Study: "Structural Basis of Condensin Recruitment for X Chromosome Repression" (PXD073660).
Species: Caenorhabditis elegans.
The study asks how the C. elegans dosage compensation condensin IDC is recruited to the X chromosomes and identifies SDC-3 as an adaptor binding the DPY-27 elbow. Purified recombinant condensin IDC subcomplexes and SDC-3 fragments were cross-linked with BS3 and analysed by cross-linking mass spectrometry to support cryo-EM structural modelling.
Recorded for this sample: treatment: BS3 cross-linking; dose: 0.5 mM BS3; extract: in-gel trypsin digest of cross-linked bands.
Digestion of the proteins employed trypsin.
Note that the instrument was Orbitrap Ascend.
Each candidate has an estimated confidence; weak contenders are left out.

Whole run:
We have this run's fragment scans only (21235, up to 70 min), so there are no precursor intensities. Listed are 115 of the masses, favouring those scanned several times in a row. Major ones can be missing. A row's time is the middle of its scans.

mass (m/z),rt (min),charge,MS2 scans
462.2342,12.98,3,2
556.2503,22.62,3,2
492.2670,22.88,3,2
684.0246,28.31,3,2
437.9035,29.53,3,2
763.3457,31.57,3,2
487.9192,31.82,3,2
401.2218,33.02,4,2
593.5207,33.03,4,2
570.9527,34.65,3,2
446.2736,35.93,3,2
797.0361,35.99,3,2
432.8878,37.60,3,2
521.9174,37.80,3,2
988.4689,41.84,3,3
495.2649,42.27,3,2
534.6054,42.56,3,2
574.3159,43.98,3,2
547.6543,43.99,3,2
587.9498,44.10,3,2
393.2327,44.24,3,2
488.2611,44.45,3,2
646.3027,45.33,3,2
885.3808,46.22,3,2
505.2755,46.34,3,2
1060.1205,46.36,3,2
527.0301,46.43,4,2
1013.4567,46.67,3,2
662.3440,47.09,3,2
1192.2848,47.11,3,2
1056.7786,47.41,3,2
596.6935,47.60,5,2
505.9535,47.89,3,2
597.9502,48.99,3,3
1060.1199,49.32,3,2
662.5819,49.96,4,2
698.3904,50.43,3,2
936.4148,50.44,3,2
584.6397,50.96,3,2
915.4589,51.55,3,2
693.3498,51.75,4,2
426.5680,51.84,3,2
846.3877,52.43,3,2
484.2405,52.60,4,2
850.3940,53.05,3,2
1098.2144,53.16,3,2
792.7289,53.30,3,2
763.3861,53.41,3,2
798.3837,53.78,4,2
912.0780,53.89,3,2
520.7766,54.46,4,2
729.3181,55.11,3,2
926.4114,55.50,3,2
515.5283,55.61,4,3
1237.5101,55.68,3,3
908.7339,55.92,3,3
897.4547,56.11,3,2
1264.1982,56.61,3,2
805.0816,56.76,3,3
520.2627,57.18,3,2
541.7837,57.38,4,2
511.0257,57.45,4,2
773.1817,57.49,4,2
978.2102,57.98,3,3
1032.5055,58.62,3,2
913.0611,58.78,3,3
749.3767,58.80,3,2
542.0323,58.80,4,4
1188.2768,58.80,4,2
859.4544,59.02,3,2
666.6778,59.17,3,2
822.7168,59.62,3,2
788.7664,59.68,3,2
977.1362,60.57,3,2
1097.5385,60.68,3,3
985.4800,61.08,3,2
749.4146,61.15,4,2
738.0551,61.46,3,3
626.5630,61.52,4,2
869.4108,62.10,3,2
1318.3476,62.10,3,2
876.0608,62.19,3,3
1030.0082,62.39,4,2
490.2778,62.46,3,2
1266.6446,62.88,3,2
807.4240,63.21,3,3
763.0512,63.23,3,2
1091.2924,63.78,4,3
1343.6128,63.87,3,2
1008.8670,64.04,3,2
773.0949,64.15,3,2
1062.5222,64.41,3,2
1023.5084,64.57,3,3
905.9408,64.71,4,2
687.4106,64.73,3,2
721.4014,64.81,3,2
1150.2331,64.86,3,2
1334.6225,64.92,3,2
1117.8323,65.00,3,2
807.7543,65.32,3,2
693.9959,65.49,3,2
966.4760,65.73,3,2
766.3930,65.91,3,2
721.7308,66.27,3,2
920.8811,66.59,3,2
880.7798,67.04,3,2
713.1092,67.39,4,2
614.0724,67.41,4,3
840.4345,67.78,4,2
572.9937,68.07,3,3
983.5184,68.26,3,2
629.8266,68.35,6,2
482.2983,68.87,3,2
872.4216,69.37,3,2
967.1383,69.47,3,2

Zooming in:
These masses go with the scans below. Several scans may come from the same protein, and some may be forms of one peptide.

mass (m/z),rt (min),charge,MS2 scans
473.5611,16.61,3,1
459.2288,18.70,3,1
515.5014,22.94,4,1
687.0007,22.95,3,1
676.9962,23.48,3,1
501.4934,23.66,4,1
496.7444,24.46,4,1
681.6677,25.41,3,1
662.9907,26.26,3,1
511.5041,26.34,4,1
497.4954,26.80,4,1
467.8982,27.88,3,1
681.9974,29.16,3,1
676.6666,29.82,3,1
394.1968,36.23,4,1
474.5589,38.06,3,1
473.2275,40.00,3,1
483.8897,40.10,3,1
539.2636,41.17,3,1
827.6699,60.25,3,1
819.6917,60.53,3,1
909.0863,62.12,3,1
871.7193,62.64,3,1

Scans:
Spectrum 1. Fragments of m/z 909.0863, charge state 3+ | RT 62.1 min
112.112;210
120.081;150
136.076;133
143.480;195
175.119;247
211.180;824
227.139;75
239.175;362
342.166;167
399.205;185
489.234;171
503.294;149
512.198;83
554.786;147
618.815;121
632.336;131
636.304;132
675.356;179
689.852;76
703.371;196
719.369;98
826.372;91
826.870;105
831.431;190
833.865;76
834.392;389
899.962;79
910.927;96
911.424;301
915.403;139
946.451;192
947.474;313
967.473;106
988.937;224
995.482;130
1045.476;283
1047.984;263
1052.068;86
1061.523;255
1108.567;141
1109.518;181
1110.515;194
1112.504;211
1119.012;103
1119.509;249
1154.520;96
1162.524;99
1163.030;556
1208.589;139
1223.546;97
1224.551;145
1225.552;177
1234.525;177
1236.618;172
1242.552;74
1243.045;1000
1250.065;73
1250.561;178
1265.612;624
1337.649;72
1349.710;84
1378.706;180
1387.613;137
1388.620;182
Fragment assignments:
833.865 → y14(2+)
915.403 → y15(2+)
988.937 → y16(2+)
1045.476 → y17(2+)
1119.012 → y18(2+)
1250.065 → y20(2+)
227.139 → b2
342.166 → b3
489.234 → b4
636.304 → b5
112.112 → a1
120.081 → immonium F
136.076 → immonium Y
1119.509 → y18(2+)+i
1250.561 → y20(2+)+i
Suggested sequence: (+26.02)-ISDFFLFYC(+57.02)DQVDDATDDTRKK, 40% / other, 60%
From: Condensin complex subunit 1 (dpy-28, Q9U2M1), if the peptide is right

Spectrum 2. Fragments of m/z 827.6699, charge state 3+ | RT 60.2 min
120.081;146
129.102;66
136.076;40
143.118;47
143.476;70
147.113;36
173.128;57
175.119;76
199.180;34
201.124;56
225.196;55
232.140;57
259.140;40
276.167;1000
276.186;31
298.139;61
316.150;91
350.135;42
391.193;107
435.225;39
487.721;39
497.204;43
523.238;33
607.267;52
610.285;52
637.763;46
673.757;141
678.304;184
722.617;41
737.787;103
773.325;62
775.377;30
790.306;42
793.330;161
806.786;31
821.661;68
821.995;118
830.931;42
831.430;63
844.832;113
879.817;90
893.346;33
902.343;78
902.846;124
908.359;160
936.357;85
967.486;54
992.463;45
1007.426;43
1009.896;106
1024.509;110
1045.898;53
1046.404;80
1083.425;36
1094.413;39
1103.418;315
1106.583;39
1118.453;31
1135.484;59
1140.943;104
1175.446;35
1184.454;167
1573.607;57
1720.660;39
Fragment assignments:
175.119 → y1
276.167 → y2
391.193 → y3
607.267 → y5
678.304 → y6
793.330 → y7
908.359 → y8
1007.426 → y9
1135.484 → y10
879.817 → y14(2+)
936.357 → y15(2+)
1009.896 → y16(2+)
1083.425 → y17(2+)
722.617 → y17(3+)
1140.943 → y18(2+)
1184.454 → y19(2+)
201.124 → b2
316.150 → b3
610.285 → b5
259.140 → y2-NH3
1118.453 → y10-NH3
1175.446 → y19-H2O(2+)
298.139 → b3-H2O
173.128 → a2
821.661 → precursor-H2O(3+)
821.995 → precursor-NH3(3+)
350.135 → int(SDF)
497.204 → int(SDFF)
120.081 → immonium F
136.076 → immonium Y
Suggested sequence: ISDFFLFYC(+57.02)DQVDDATDDTR and a potassium ion in place of a proton (+37.956 Da), position not fixed by the fragments, 90%
From: Condensin complex subunit 1 (dpy-28, Q9U2M1)

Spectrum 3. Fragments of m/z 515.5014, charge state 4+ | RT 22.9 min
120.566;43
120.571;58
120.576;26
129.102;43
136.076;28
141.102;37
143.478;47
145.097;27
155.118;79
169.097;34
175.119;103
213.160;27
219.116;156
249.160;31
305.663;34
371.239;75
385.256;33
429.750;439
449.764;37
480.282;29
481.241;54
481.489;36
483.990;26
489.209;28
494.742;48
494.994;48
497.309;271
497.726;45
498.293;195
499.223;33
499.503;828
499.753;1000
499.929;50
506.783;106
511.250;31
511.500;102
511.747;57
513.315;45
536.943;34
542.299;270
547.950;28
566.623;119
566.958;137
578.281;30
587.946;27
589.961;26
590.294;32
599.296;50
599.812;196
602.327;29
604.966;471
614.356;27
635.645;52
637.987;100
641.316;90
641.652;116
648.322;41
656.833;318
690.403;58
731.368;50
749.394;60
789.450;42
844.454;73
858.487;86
Fragment assignments:
175.119 → y1
371.239 → y3
449.764 → y7(2+)
506.783 → y8(2+)
542.299 → y9(2+)
599.812 → y10(2+)
656.833 → y11(2+)
749.394 → y12(2+)
499.929 → y12(3+)
566.623 → y14(3+)
604.966 → y15(3+)
637.987 → y16(3+)
648.322 → y11-NH3(2+)
219.116 → a2
499.503 → precursor-CH4SO(4+)
511.250 → precursor-NH3(4+)
499.753 → precursor-CH4SO(4+)+i
566.958 → y14(3+)+i
Suggested sequence: M(+15.99)VDAEK(+57.02)NDANIREEPVR, 55% / (+57.02)-M(+15.99)VDAEKNDANIREEPVR, 15% / other, 30%
Localization is not certain.
From: Condensin complex subunit 1 (dpy-28, Q9U2M1), if the peptide is right

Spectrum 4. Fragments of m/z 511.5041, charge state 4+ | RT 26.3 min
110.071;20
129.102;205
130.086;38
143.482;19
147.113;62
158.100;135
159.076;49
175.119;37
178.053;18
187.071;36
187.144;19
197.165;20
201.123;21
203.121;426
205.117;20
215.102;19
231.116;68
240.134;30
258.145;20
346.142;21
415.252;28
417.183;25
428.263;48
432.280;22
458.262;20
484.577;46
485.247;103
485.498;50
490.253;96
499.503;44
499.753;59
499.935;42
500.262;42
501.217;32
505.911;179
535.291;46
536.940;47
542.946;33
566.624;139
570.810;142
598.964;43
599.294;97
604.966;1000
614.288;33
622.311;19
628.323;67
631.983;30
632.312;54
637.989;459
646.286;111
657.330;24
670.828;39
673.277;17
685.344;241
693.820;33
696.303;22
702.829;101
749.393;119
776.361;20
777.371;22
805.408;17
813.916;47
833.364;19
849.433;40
Fragment assignments:
175.119 → y1
535.291 → y8(2+)
570.810 → y9(2+)
628.323 → y10(2+)
685.344 → y11(2+)
749.393 → y12(2+)
499.935 → y12(3+)
813.916 → y13(2+)
542.946 → y13(3+)
849.433 → y14(2+)
566.624 → y14(3+)
604.966 → y15(3+)
637.989 → y16(3+)
231.116 → b2
346.142 → b3
417.183 → b4
805.408 → y13-NH3(2+)
203.121 → a2
159.076 → int(DA-CO)
187.071 → int(DA)
215.102 → int(VD)
240.134 → int(EK-H2O)
258.145 → int(EK)
Suggested sequence: MVDAEKNDANIRE(+57.02)EPVR, 20% / MVDAEKNDANIREE(+57.02)PVR, 20% / other, 60%
Localization is not certain.
From: Condensin complex subunit 1 (dpy-28, Q9U2M1), if the peptide is right

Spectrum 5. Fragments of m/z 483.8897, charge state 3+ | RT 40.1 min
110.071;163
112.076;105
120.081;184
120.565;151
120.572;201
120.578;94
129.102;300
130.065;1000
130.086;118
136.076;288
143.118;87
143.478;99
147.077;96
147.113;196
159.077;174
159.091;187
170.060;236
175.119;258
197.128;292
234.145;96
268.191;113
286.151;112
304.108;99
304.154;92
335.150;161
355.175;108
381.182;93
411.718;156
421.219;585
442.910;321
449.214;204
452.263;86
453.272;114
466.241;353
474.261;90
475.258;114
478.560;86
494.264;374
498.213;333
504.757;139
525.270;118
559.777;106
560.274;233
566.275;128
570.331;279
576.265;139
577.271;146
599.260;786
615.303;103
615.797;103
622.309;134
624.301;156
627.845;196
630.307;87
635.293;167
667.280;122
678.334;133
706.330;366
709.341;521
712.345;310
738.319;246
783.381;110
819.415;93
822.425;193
Fragment assignments:
175.119 → y1
335.150 → y2
498.213 → y3
599.260 → y4
712.345 → y5
783.381 → y6
286.151 → b2
449.214 → b3
667.280 → b4
738.319 → b5
421.219 → a3
136.076 → immonium Y
159.091 → immonium W
Suggested sequence: REYW(+31.99)ALTYC(+57.02)R, 90%
From: Condensin complex subunit 1 (dpy-28, Q9U2M1)

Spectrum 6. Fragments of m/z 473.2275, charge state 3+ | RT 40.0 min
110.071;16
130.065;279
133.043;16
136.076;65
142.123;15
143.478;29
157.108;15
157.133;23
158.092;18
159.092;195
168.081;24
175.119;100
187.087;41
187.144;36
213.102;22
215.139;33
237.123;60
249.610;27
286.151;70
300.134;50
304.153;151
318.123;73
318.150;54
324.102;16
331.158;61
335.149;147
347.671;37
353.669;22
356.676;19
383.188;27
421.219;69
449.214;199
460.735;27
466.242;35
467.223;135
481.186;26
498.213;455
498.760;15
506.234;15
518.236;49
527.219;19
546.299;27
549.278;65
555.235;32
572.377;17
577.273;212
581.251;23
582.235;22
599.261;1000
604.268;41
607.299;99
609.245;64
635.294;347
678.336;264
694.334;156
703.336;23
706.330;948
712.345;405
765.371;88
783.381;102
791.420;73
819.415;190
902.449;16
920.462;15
Against scan 5, the neutral mass is about 31.99 Da lighter. Recurring here: that scan's b2, b3, y1, y2, y3, y4, y5 and y6. Shifted by that mass: scan 5's b4 to 635.294, b5 to 706.330.
Fragment assignments:
175.119 → y1
335.149 → y2
168.081 → y2(2+)
498.213 → y3
249.610 → y3(2+)
599.261 → y4
300.134 → y4(2+)
712.345 → y5
356.676 → y5(2+)
783.381 → y6
286.151 → b2
449.214 → b3
635.294 → b4
318.150 → b4(2+)
706.330 → b5
353.669 → b5(2+)
819.415 → b6
920.462 → b7
460.735 → b7(2+)
157.108 → y1-H2O
158.092 → y1-NH3
318.123 → y2-NH3
481.186 → y3-NH3
581.251 → y4-H2O
582.235 → y4-NH3
694.334 → y5-H2O
347.671 → y5-H2O(2+)
765.371 → y6-H2O
383.188 → y6-H2O(2+)
902.449 → b7-H2O
421.219 → a3
607.299 → a4
678.336 → a5
791.420 → a6
467.223 → precursor-H2O(3+)
187.144 → int(LT-CO)
215.139 → int(LT)
324.102 → int(YC(+57.02))
133.043 → immonium C(cam)
136.076 → immonium Y
159.092 → immonium W
Suggested sequence: REYWALTYC(+57.02)R, 99%
From: Condensin complex subunit 1 (dpy-28, Q9U2M1)

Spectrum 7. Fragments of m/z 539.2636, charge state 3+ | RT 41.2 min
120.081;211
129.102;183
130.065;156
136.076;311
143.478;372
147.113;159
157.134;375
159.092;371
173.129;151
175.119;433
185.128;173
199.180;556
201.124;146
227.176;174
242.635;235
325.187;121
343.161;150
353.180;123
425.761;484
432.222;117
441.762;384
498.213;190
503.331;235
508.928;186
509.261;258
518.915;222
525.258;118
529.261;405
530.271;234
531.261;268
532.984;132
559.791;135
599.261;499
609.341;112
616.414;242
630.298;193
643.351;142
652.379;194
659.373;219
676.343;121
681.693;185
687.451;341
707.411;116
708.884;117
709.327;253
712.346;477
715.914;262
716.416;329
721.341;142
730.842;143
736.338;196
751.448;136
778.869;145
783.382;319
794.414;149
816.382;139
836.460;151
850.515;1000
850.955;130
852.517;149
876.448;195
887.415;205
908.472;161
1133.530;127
Compared with scan 6, this peptide measures about 198.11 Da heavier. Shared peaks include scan 6's y1, y3, y4, y5 and y6. Moved by the same mass, divided by the ion's charge: that scan's b7(2+) to 559.791 (b8(2+) here).
Fragment assignments:
175.119 → y1
498.213 → y3
599.261 → y4
712.346 → y5
783.382 → y6
242.635 → b3(2+)
559.791 → b8(2+)
721.341 → b10(2+)
630.298 → b4-NH3
816.382 → b5-NH3
887.415 → b6-NH3
136.076 → immonium Y
159.092 → immonium W
Suggested sequence: (+42.01)-RREYWALTYC(+57.02)R, 75% / other, 25%
From: Condensin complex subunit 1 (dpy-28, Q9U2M1), if the peptide is right

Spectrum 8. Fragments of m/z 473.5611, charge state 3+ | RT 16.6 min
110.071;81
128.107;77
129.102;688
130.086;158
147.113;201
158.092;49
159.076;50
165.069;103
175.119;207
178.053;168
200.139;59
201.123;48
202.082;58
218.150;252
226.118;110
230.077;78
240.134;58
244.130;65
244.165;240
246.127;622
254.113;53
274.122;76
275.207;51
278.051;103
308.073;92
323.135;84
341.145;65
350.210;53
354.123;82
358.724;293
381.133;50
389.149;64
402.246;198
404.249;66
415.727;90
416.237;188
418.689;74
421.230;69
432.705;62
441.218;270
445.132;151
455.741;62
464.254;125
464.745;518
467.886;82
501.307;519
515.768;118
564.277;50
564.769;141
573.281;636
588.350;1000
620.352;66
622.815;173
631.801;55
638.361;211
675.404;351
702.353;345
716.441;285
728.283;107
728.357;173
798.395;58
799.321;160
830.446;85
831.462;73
Fragment assignments:
175.119 → y1
402.246 → y3
702.353 → y6
830.446 → y7
415.727 → y7(2+)
515.768 → y9(2+)
573.281 → y10(2+)
622.815 → y11(2+)
274.122 → b2
389.149 → b3
158.092 → y1-NH3
564.277 → y10-H2O(2+)
564.769 → y10-NH3(2+)
246.127 → a2
467.886 → precursor-NH3(3+)
Suggested sequence: (+43.01)-MVDAEKNDANIR, 80% / other, 20%
From: Condensin complex subunit 1 (dpy-28, Q9U2M1), if the peptide is right

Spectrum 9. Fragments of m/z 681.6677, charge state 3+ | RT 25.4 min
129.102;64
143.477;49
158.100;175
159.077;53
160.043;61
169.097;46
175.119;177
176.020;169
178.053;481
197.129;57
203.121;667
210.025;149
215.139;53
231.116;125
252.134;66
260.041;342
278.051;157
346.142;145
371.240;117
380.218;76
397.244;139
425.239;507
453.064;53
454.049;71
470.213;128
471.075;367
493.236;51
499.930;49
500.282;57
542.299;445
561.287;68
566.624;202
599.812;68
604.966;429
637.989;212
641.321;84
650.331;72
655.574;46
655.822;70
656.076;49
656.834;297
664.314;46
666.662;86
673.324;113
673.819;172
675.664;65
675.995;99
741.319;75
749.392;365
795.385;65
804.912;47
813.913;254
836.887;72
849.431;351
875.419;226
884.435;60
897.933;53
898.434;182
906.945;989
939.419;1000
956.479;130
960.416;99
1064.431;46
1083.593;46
Fragment assignments:
175.119 → y1
371.240 → y3
500.282 → y4
1083.593 → y9
542.299 → y9(2+)
599.812 → y10(2+)
656.834 → y11(2+)
749.392 → y12(2+)
813.913 → y13(2+)
849.431 → y14(2+)
566.624 → y14(3+)
906.945 → y15(2+)
604.966 → y15(3+)
956.479 → y16(2+)
637.989 → y16(3+)
231.116 → b2
346.142 → b3
960.416 → b8
836.887 → b14(2+)
804.912 → y13-H2O(2+)
897.933 → y15-H2O(2+)
898.434 → y15-NH3(2+)
203.121 → a2
675.664 → precursor-H2O(3+)
675.995 → precursor-NH3(3+)
197.129 → int(PV)
Suggested sequence: MVDAEK(+57.02)NDANIREEPVR, 90%
From: Condensin complex subunit 1 (dpy-28, Q9U2M1)

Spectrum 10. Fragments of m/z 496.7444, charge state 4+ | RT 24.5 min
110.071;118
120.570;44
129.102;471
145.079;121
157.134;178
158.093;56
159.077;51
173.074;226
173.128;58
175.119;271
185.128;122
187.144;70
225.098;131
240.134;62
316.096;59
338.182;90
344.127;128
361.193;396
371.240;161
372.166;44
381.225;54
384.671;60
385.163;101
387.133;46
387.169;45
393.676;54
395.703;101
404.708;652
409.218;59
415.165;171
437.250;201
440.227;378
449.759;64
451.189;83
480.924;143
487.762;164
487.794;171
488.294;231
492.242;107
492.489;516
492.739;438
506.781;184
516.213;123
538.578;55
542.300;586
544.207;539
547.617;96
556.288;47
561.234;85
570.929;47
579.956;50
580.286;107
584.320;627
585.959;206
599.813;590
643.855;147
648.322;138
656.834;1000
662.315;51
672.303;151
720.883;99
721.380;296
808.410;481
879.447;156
Relative to scan 9, the neutral mass is about 59.03 Da lighter. Recurring here: that scan's y1, y3, y9(2+), y10(2+) and y11(2+).
Fragment assignments:
175.119 → y1
371.240 → y3
449.759 → y7(2+)
506.781 → y8(2+)
542.300 → y9(2+)
599.813 → y10(2+)
656.834 → y11(2+)
720.883 → y12(2+)
480.924 → y12(3+)
547.617 → y14(3+)
579.956 → y15(3+)
344.127 → b3
415.165 → b4
544.207 → b5
672.303 → b6
393.676 → b7(2+)
451.189 → b8(2+)
538.578 → b14(3+)
570.929 → b15(3+)
158.093 → y1-NH3
648.322 → y11-NH3(2+)
384.671 → b7-H2O(2+)
385.163 → b7-NH3(2+)
387.169 → a4
516.213 → a5
492.242 → precursor-H2O(4+)
492.489 → precursor-NH3(4+)
492.739 → precursor-NH3(4+)+i
Suggested sequence: M(+15.99)VD(-18.01)AEKNDANIREEPVR, 80% / M(+15.99)VDAE(-18.01)KNDANIREEPVR, 10% / other, 10%
Localization is not certain.
From: Condensin complex subunit 1 (dpy-28, Q9U2M1)

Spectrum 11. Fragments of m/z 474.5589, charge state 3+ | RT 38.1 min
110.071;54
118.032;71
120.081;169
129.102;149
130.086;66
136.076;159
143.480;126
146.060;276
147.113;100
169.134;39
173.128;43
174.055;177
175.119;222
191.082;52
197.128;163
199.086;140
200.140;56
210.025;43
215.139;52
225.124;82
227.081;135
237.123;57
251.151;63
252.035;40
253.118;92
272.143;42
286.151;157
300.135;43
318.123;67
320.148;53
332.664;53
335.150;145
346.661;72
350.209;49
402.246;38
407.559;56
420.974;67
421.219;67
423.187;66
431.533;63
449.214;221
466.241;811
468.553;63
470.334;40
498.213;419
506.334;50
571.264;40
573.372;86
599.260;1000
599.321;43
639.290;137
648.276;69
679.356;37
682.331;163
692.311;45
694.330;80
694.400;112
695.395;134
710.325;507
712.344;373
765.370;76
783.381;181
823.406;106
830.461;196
Relative to scan 6, this peptide measures about 3.99 Da heavier. The peaks in common include scan 6's b3, y1, y2, y3, y4, y4(2+), y5 and y6. Moved by the same mass, divided by the ion's charge: scan 6's b4 to 639.290, b4(2+) to 320.148, b5 to 710.325, b6 to 823.406.
Fragment assignments:
175.119 → y1
335.150 → y2
498.213 → y3
599.260 → y4
300.135 → y4(2+)
712.344 → y5
783.381 → y6
286.151 → b2
449.214 → b3
639.290 → b4
320.148 → b4(2+)
710.325 → b5
823.406 → b6
318.123 → y2-NH3
694.330 → y5-H2O
765.370 → y6-H2O
692.311 → b5-H2O
346.661 → b5-H2O(2+)
421.219 → a3
682.331 → a5
468.553 → precursor-H2O(3+)
197.128 → int(LT-H2O)
215.139 → int(LT)
136.076 → immonium Y
Suggested sequence: REYW(+3.99)ALTYC(+57.02)R, 90%
From: Condensin complex subunit 1 (dpy-28, Q9U2M1)

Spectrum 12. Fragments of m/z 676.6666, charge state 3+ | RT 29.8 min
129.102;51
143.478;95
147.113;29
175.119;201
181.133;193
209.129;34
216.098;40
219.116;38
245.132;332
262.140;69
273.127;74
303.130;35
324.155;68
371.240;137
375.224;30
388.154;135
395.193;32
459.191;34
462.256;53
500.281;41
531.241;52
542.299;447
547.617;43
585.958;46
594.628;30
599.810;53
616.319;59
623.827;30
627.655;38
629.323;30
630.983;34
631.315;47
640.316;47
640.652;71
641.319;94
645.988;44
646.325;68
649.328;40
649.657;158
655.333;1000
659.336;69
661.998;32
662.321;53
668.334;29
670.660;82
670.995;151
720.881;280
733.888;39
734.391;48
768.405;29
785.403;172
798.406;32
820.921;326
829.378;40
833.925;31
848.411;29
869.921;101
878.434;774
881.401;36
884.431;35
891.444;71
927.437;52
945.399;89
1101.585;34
Relative to scan 9, the neutral mass is about 15.00 Da lighter. Recurring here: that scan's y1, y3, y4, y9(2+) and y10(2+). Moved by the same mass, divided by the ion's charge: that scan's b8 to 945.399, b14(2+) to 829.378.
Fragment assignments:
175.119 → y1
371.240 → y3
500.281 → y4
629.323 → y5
542.299 → y9(2+)
599.810 → y10(2+)
720.881 → y12(2+)
785.403 → y13(2+)
820.921 → y14(2+)
547.617 → y14(3+)
878.434 → y15(2+)
585.958 → y15(3+)
273.127 → b2
388.154 → b3
459.191 → b4
945.399 → b8
829.378 → b14(2+)
927.437 → b16(2+)
768.405 → y6-NH3
869.921 → y15-NH3(2+)
245.132 → a2
670.660 → precursor-H2O(3+)
670.995 → precursor-NH3(3+)
Suggested sequence: (+42.01)-MVDAEKNDANIREEPVR, 80% / other, 20%
From: Condensin complex subunit 1 (dpy-28, Q9U2M1), if the peptide is right

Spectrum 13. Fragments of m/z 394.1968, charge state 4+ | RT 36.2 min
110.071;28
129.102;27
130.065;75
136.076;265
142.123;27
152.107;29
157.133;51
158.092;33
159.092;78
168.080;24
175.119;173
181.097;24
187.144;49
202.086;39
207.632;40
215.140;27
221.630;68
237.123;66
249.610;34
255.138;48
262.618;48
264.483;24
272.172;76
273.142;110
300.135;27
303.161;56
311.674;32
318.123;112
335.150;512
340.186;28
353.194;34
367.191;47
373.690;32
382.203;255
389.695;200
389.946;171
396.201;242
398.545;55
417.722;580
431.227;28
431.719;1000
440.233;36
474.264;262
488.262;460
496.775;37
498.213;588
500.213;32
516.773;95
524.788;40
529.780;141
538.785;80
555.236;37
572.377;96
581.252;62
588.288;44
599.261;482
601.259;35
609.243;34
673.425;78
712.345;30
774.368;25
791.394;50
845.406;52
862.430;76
Compared with scan 6, this peptide measures about 156.10 Da heavier. Shared peaks include scan 6's y1, y2, y2(2+), y3, y3(2+), y4, y4(2+) and y5. Shifted by that mass, divided by the ion's charge: scan 6's b4 to 791.394 (b5 here), b4(2+) to 396.201 (b5(2+) here), b5 to 862.430 (b6 here), b5(2+) to 431.719 (b6(2+) here), b7(2+) to 538.785 (b8(2+) here).
Fragment assignments:
175.119 → y1
335.150 → y2
168.080 → y2(2+)
498.213 → y3
249.610 → y3(2+)
599.261 → y4
300.135 → y4(2+)
712.345 → y5
221.630 → b3(2+)
303.161 → b4(2+)
791.394 → b5
396.201 → b5(2+)
862.430 → b6
431.719 → b6(2+)
488.262 → b7(2+)
538.785 → b8(2+)
158.092 → y1-NH3
318.123 → y2-NH3
581.252 → y4-H2O
588.288 → b4-NH3
774.368 → b5-NH3
845.406 → b6-NH3
529.780 → b8-H2O(2+)
389.695 → precursor-H2O(4+)
389.946 → precursor-NH3(4+)
187.144 → int(LT-CO)
215.140 → int(LT)
136.076 → immonium Y
159.092 → immonium W
Suggested sequence: RREYWALTYC(+57.02)R, 99%
From: Condensin complex subunit 1 (dpy-28, Q9U2M1)

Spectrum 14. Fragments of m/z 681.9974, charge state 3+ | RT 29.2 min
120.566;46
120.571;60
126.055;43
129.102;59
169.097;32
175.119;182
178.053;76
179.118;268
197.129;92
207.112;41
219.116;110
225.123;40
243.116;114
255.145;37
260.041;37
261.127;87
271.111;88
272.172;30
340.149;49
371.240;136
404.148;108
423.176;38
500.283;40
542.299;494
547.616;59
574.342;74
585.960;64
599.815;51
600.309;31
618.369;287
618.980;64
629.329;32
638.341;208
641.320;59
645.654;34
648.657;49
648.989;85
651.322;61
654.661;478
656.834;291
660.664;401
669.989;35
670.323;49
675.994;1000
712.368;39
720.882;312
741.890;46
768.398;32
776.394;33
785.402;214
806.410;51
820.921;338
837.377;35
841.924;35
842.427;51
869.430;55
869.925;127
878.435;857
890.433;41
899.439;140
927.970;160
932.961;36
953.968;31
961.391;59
Compared with scan 9, this peptide measures about 0.99 Da heavier. The peaks in common include scan 9's y1, y3, y4, y9(2+), y10(2+) and y11(2+). Moved by the same mass, divided by the ion's charge: scan 9's b8 to 961.391, b14(2+) to 837.377.
Fragment assignments:
175.119 → y1
371.240 → y3
500.283 → y4
629.329 → y5
542.299 → y9(2+)
599.815 → y10(2+)
656.834 → y11(2+)
720.882 → y12(2+)
785.402 → y13(2+)
820.921 → y14(2+)
547.616 → y14(3+)
878.435 → y15(2+)
585.960 → y15(3+)
927.970 → y16(2+)
618.980 → y16(3+)
404.148 → b3
961.391 → b8
837.377 → b14(2+)
768.398 → y6-NH3
712.368 → y12-NH3(2+)
776.394 → y13-H2O(2+)
869.430 → y15-H2O(2+)
869.925 → y15-NH3(2+)
225.123 → b2-CH4SO
271.111 → b2-H2O
340.149 → b3-CH4SO
261.127 → a2
660.664 → precursor-CH4SO(3+)
675.994 → precursor-H2O(3+)
197.129 → int(PV)
Suggested sequence: (+42.01)-M(+15.99)VDAEKNDANIREEPVR, 90%
From: Condensin complex subunit 1 (dpy-28, Q9U2M1)

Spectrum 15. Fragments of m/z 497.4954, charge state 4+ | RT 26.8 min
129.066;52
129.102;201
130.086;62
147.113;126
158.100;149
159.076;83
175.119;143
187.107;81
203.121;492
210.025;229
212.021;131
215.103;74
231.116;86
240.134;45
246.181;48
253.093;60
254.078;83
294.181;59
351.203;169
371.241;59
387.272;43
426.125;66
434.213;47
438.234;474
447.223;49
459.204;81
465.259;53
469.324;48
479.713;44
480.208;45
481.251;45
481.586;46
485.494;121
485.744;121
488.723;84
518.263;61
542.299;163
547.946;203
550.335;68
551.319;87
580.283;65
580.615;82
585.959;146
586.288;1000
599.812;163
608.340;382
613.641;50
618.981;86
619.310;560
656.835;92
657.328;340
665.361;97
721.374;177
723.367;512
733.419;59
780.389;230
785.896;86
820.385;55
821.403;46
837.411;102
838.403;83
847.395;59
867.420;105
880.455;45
Against scan 9, this peptide measures about 56.03 Da lighter. Shared peaks include that scan's b2, y1, y3, y9(2+) and y10(2+). Shifted by that mass, divided by the ion's charge: that scan's y12(2+) to 721.374, y13(2+) to 785.896, y14(3+) to 547.946, y15(3+) to 586.288, y16(3+) to 619.310.
Fragment assignments:
175.119 → y1
371.241 → y3
542.299 → y9(2+)
599.812 → y10(2+)
657.328 → y11(2+)
721.374 → y12(2+)
481.251 → y12(3+)
785.896 → y13(2+)
547.946 → y14(3+)
586.288 → y15(3+)
619.310 → y16(3+)
231.116 → b2
203.121 → a2
481.586 → y12(3+)+i
Suggested sequence: MVDAEKN(+0.98)DANIREEPVR, 98%
From: Condensin complex subunit 1 (dpy-28, Q9U2M1)

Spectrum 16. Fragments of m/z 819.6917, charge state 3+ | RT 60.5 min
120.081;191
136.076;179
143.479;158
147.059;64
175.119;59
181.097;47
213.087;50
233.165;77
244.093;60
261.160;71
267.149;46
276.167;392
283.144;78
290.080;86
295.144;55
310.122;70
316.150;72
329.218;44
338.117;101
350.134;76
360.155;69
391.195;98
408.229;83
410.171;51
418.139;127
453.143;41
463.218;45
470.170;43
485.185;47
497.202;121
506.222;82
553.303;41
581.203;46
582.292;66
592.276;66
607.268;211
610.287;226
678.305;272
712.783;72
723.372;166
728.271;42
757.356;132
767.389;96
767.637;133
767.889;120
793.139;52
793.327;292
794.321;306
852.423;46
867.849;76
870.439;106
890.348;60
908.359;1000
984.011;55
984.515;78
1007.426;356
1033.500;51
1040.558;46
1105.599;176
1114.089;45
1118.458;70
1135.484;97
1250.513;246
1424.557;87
Fragment assignments: none made
Suggested sequence: none found

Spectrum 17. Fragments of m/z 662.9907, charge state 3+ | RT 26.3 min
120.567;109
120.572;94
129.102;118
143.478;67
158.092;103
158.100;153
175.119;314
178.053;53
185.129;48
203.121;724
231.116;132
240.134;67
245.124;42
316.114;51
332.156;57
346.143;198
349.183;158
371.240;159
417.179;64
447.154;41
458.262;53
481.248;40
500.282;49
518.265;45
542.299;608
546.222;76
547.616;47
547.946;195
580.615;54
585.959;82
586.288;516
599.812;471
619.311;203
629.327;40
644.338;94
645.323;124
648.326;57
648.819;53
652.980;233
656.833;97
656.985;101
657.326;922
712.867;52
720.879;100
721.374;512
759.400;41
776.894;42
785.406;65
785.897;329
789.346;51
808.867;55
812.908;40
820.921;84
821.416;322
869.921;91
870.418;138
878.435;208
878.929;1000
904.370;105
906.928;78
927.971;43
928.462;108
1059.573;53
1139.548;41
The same neutral mass as scan 15, in a different charge state. Recurring here: that scan's y9(2+), y10(2+), y11(2+), y12(2+), y13(2+), y14(3+), y15(3+) and y16(3+).
Fragment assignments:
175.119 → y1
371.240 → y3
500.282 → y4
629.327 → y5
542.299 → y9(2+)
599.812 → y10(2+)
657.326 → y11(2+)
721.374 → y12(2+)
785.897 → y13(2+)
821.416 → y14(2+)
547.946 → y14(3+)
878.929 → y15(2+)
586.288 → y15(3+)
928.462 → y16(2+)
619.311 → y16(3+)
231.116 → b2
346.143 → b3
417.179 → b4
546.222 → b5
789.346 → b7
904.370 → b8
808.867 → b14(2+)
906.928 → b16(2+)
158.092 → y1-NH3
648.326 → y11-H2O(2+)
648.819 → y11-NH3(2+)
712.867 → y12-NH3(2+)
776.894 → y13-H2O(2+)
812.908 → y14-NH3(2+)
869.921 → y15-H2O(2+)
870.418 → y15-NH3(2+)
203.121 → a2
656.985 → precursor-H2O(3+)
316.114 → int(DAE)
Suggested sequence: MVDAEKN(+0.98)DANIREEPVR, 99%
From: Condensin complex subunit 1 (dpy-28, Q9U2M1)

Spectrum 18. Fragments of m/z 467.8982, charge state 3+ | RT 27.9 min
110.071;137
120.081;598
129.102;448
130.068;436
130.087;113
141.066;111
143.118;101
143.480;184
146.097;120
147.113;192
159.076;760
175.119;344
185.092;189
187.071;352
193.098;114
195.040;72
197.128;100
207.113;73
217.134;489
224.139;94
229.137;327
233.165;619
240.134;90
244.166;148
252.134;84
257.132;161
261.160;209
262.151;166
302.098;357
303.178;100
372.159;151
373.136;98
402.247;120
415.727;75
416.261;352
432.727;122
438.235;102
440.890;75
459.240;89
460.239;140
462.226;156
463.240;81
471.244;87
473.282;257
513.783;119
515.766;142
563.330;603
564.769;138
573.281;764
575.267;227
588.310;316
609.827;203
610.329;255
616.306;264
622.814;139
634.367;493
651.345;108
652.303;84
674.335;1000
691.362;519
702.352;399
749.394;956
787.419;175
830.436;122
Fragment assignments:
175.119 → y1
402.247 → y3
473.282 → y4
588.310 → y5
702.352 → y6
415.727 → y7(2+)
515.766 → y9(2+)
573.281 → y10(2+)
622.814 → y11(2+)
257.132 → b2
372.159 → b3
471.244 → y8-H2O(2+)
564.769 → y10-NH3(2+)
130.068 → a1
229.137 → a2
462.226 → precursor-NH3(3+)
Suggested sequence: (+26.02)-MVDAEKNDANIR, 80% / other, 20%
From: Condensin complex subunit 1 (dpy-28, Q9U2M1), if the peptide is right

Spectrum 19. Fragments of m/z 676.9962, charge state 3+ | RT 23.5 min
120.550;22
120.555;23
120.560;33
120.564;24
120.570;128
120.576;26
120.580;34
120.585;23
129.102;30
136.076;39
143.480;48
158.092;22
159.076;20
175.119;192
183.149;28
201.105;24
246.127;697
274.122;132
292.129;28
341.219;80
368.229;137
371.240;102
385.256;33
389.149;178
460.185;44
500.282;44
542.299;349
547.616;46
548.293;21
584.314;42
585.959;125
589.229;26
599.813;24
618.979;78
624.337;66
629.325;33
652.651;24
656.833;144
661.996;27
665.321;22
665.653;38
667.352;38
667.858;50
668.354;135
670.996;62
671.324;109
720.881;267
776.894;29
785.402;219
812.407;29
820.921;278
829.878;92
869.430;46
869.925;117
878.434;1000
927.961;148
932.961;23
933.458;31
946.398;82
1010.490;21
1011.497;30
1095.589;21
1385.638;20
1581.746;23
Relative to scan 9, the neutral mass is about 14.01 Da lighter. The peaks in common include that scan's y1, y3, y4, y9(2+), y10(2+) and y11(2+). Moved by the same mass, divided by the ion's charge: scan 9's b8 to 946.398, b14(2+) to 829.878.
Fragment assignments:
175.119 → y1
371.240 → y3
500.282 → y4
629.325 → y5
542.299 → y9(2+)
599.813 → y10(2+)
656.833 → y11(2+)
720.881 → y12(2+)
785.402 → y13(2+)
820.921 → y14(2+)
547.616 → y14(3+)
878.434 → y15(2+)
585.959 → y15(3+)
927.961 → y16(2+)
618.979 → y16(3+)
274.122 → b2
389.149 → b3
460.185 → b4
589.229 → b5
946.398 → b8
829.878 → b14(2+)
158.092 → y1-NH3
776.894 → y13-NH3(2+)
812.407 → y14-NH3(2+)
869.430 → y15-H2O(2+)
869.925 → y15-NH3(2+)
246.127 → a2
670.996 → precursor-H2O(3+)
671.324 → precursor-NH3(3+)
Suggested sequence: (+43.01)-MVDAEKNDANIREEPVR, 85% / other, 15%
From: Condensin complex subunit 1 (dpy-28, Q9U2M1)

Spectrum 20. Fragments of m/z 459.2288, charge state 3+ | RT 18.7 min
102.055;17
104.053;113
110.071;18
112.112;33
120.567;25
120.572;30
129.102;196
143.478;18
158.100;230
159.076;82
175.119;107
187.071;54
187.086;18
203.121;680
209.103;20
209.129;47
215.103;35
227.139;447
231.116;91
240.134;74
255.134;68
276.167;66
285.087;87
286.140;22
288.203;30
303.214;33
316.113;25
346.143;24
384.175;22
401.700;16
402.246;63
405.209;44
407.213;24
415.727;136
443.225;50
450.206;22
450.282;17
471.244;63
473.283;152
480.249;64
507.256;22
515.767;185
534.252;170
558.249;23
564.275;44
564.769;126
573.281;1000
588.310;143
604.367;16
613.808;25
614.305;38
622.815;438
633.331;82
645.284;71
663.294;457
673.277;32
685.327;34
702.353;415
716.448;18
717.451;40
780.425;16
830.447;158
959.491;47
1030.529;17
Relative to scan 9, the neutral mass is about 667.32 Da lighter. Shared peaks include scan 9's b2, b3 and y1. Shifted by that mass, divided by the ion's charge: that scan's y12(2+) to 415.727 (y7(2+) here), y13(2+) to 480.249 (y8(2+) here), y14(2+) to 515.767 (y9(2+) here), y15(2+) to 573.281 (y10(2+) here), y16(2+) to 622.815 (y11(2+) here).
Fragment assignments:
175.119 → y1
288.203 → y2
402.246 → y3
473.283 → y4
588.310 → y5
702.353 → y6
830.447 → y7
415.727 → y7(2+)
959.491 → y8
480.249 → y8(2+)
1030.529 → y9
515.767 → y9(2+)
573.281 → y10(2+)
622.815 → y11(2+)
231.116 → b2
346.143 → b3
685.327 → y6-NH3
407.213 → y7-NH3(2+)
471.244 → y8-H2O(2+)
507.256 → y9-NH3(2+)
564.275 → y10-H2O(2+)
564.769 → y10-NH3(2+)
613.808 → y11-H2O(2+)
614.305 → y11-NH3(2+)
203.121 → a2
159.076 → int(DA-CO)
187.071 → int(DA)
215.103 → int(VD)
286.140 → int(VDA)
316.113 → int(DAE)
443.225 → int(AEKN)
102.055 → immonium E
104.053 → immonium M
Suggested sequence: MVDAEKNDANIR, 90%
From: Condensin complex subunit 1 (dpy-28, Q9U2M1)

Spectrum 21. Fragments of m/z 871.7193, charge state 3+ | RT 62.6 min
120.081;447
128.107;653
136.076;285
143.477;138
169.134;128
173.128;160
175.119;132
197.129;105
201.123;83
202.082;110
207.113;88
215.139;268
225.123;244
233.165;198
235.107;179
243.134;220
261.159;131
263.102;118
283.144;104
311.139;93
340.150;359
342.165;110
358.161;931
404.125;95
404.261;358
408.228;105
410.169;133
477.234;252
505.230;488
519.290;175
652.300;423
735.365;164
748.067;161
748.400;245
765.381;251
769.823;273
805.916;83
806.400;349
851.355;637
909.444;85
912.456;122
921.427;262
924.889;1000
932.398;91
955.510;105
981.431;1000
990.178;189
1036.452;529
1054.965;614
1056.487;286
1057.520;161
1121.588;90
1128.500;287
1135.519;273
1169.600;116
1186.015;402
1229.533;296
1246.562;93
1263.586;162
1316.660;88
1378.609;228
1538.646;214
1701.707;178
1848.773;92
Fragment assignments:
404.261 → y3
519.290 → y4
735.365 → y6
806.400 → y7
921.427 → y8
1036.452 → y9
1135.519 → y10
1263.586 → y11
1378.609 → y12
1538.646 → y13
769.823 → y13(2+)
1701.707 → y14
851.355 → y14(2+)
1848.773 → y15
924.889 → y15(2+)
981.431 → y16(2+)
1054.965 → y17(2+)
1128.500 → y18(2+)
1186.015 → y19(2+)
1229.533 → y20(2+)
243.134 → b2
358.161 → b3
505.230 → b4
652.300 → b5
765.381 → b6
912.456 → b7
1246.562 → y11-NH3
225.123 → b2-H2O
340.150 → b3-H2O
128.107 → a1
215.139 → a2
477.234 → a4
233.165 → int(FL-CO)
235.107 → int(DF-CO)
261.159 → int(FL)
263.102 → int(DF)
283.144 → int(FY-CO)
311.139 → int(FY)
404.125 → int(C(+57.02)DQ)
408.228 → int(FFL)
410.169 → int(DFF)
120.081 → immonium F
136.076 → immonium Y
Suggested sequence: (+42.01)-ISDFFLFYC(+57.02)DQVDDATDDTRK, 85% / other, 15%
From: Condensin complex subunit 1 (dpy-28, Q9U2M1)

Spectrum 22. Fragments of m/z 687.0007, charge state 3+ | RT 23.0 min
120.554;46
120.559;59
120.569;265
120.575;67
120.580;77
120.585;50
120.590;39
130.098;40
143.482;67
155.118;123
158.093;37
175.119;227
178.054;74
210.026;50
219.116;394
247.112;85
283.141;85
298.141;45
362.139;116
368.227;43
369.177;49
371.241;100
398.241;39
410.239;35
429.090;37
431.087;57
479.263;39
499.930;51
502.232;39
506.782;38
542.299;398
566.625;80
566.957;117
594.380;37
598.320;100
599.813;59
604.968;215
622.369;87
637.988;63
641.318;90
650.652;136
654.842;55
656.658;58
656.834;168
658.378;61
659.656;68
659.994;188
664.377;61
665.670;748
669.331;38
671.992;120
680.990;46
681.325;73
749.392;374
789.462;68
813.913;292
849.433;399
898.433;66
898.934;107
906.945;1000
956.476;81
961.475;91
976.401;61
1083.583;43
Compared with scan 14, the neutral mass is about 15.01 Da heavier. The peaks in common include that scan's y1, y3, y9(2+), y10(2+) and y11(2+). Moved by the same mass: scan 14's b8 to 976.401.
Fragment assignments:
175.119 → y1
371.241 → y3
506.782 → y8(2+)
1083.583 → y9
542.299 → y9(2+)
599.813 → y10(2+)
656.834 → y11(2+)
749.392 → y12(2+)
813.913 → y13(2+)
849.433 → y14(2+)
566.625 → y14(3+)
906.945 → y15(2+)
604.968 → y15(3+)
956.476 → y16(2+)
637.988 → y16(3+)
247.112 → b2
362.139 → b3
976.401 → b8
158.093 → y1-NH3
898.433 → y15-NH3(2+)
298.141 → b3-CH4SO
369.177 → b4-CH4SO
219.116 → a2
665.670 → precursor-CH4SO(3+)
681.325 → precursor-NH3(3+)
566.957 → y14(3+)+i
898.934 → y15-NH3(2+)+i
Suggested sequence: M(+15.99)VDAEK(+57.02)NDANIREEPVR, 90%
From: Condensin complex subunit 1 (dpy-28, Q9U2M1)

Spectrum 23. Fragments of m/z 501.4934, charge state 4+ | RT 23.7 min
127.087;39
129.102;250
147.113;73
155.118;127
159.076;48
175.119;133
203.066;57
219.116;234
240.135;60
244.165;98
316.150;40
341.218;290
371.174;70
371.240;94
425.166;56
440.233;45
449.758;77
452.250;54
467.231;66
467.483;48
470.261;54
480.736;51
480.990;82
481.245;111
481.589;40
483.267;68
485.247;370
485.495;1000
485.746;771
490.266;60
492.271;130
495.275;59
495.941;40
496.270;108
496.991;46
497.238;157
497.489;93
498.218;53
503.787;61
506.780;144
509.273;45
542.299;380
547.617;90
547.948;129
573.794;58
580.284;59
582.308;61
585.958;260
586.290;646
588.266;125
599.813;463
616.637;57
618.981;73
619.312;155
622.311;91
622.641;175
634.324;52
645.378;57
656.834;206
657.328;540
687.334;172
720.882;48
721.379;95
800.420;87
Relative to scan 15, the neutral mass is about 15.99 Da heavier. Recurring here: that scan's y9(2+), y10(2+), y11(2+), y12(2+), y12(3+), y14(3+), y15(3+) and y16(3+).
Fragment assignments:
175.119 → y1
371.240 → y3
449.758 → y7(2+)
506.780 → y8(2+)
542.299 → y9(2+)
599.813 → y10(2+)
657.328 → y11(2+)
721.379 → y12(2+)
481.245 → y12(3+)
547.948 → y14(3+)
586.290 → y15(3+)
619.312 → y16(3+)
498.218 → b5-CH4SO
219.116 → a2
485.495 → precursor-CH4SO(4+)
496.991 → precursor-H2O(4+)
497.238 → precursor-NH3(4+)
485.746 → precursor-CH4SO(4+)+i
497.489 → precursor-NH3(4+)+i
Suggested sequence: M(+15.99)VDAEKN(+0.98)DANIREEPVR, 85% / M(+15.99)VDAEKNDANIREEPVR at M+1, 5%
Deamidation and a 13C precursor both add about 1 Da.
From: Condensin complex subunit 1 (dpy-28, Q9U2M1)

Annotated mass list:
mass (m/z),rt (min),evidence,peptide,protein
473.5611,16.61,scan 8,(+43.01)-MVDAEKNDANIR (uncertain),"dpy-28, if the peptide is right"
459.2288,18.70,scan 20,MVDAEKNDANIR,dpy-28
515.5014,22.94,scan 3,M(+15.99)VDAEK(+57.02)NDANIREEPVR (uncertain),"dpy-28, if the peptide is right"
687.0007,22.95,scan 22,M(+15.99)VDAEK(+57.02)NDANIREEPVR,dpy-28
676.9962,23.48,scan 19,(+43.01)-MVDAEKNDANIREEPVR,dpy-28
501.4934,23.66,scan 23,M(+15.99)VDAEKN(+0.98)DANIREEPVR,dpy-28
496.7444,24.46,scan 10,M(+15.99)VD(-18.01)AEKNDANIREEPVR (site uncertain),dpy-28
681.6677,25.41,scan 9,MVDAEK(+57.02)NDANIREEPVR,dpy-28
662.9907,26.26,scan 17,MVDAEKN(+0.98)DANIREEPVR,dpy-28
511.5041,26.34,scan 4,MVDAEKNDANIRE(+57.02)EPVR (only a guess),"dpy-28, if the peptide is right"
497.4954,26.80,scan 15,MVDAEKN(+0.98)DANIREEPVR,dpy-28
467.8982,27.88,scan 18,(+26.02)-MVDAEKNDANIR (uncertain),"dpy-28, if the peptide is right"
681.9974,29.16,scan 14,(+42.01)-M(+15.99)VDAEKNDANIREEPVR,dpy-28
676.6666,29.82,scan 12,(+42.01)-MVDAEKNDANIREEPVR (uncertain),"dpy-28, if the peptide is right"
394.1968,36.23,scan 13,RREYWALTYC(+57.02)R,dpy-28
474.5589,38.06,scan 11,REYW(+3.99)ALTYC(+57.02)R,dpy-28
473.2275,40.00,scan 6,REYWALTYC(+57.02)R,dpy-28
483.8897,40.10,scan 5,REYW(+31.99)ALTYC(+57.02)R,dpy-28
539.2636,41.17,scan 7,(+42.01)-RREYWALTYC(+57.02)R (uncertain),"dpy-28, if the peptide is right"
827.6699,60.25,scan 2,"ISDFFLFYC(+57.02)DQVDDATDDTR plus a potassium ion in place of a proton (+37.956 Da), site not determined",dpy-28
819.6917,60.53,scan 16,unknown,-
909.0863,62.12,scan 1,(+26.02)-ISDFFLFYC(+57.02)DQVDDATDDTRKK (only a guess),"dpy-28, if the peptide is right"
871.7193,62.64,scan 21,(+42.01)-ISDFFLFYC(+57.02)DQVDDATDDTRK,dpy-28

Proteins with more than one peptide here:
- Scans 2, 5, 6, 9, 10, 11, 13, 14, 15, 17, 19, 20, 21, 22 and 23: 6 peptides of Condensin complex subunit 1 (dpy-28, Q9U2M1). These scans cover residues 984-1004, 1010-1020 and 1055-1071 of its 1499 residues. Scans 1, 3, 4, 7, 8, 12 and 18 may belong here too.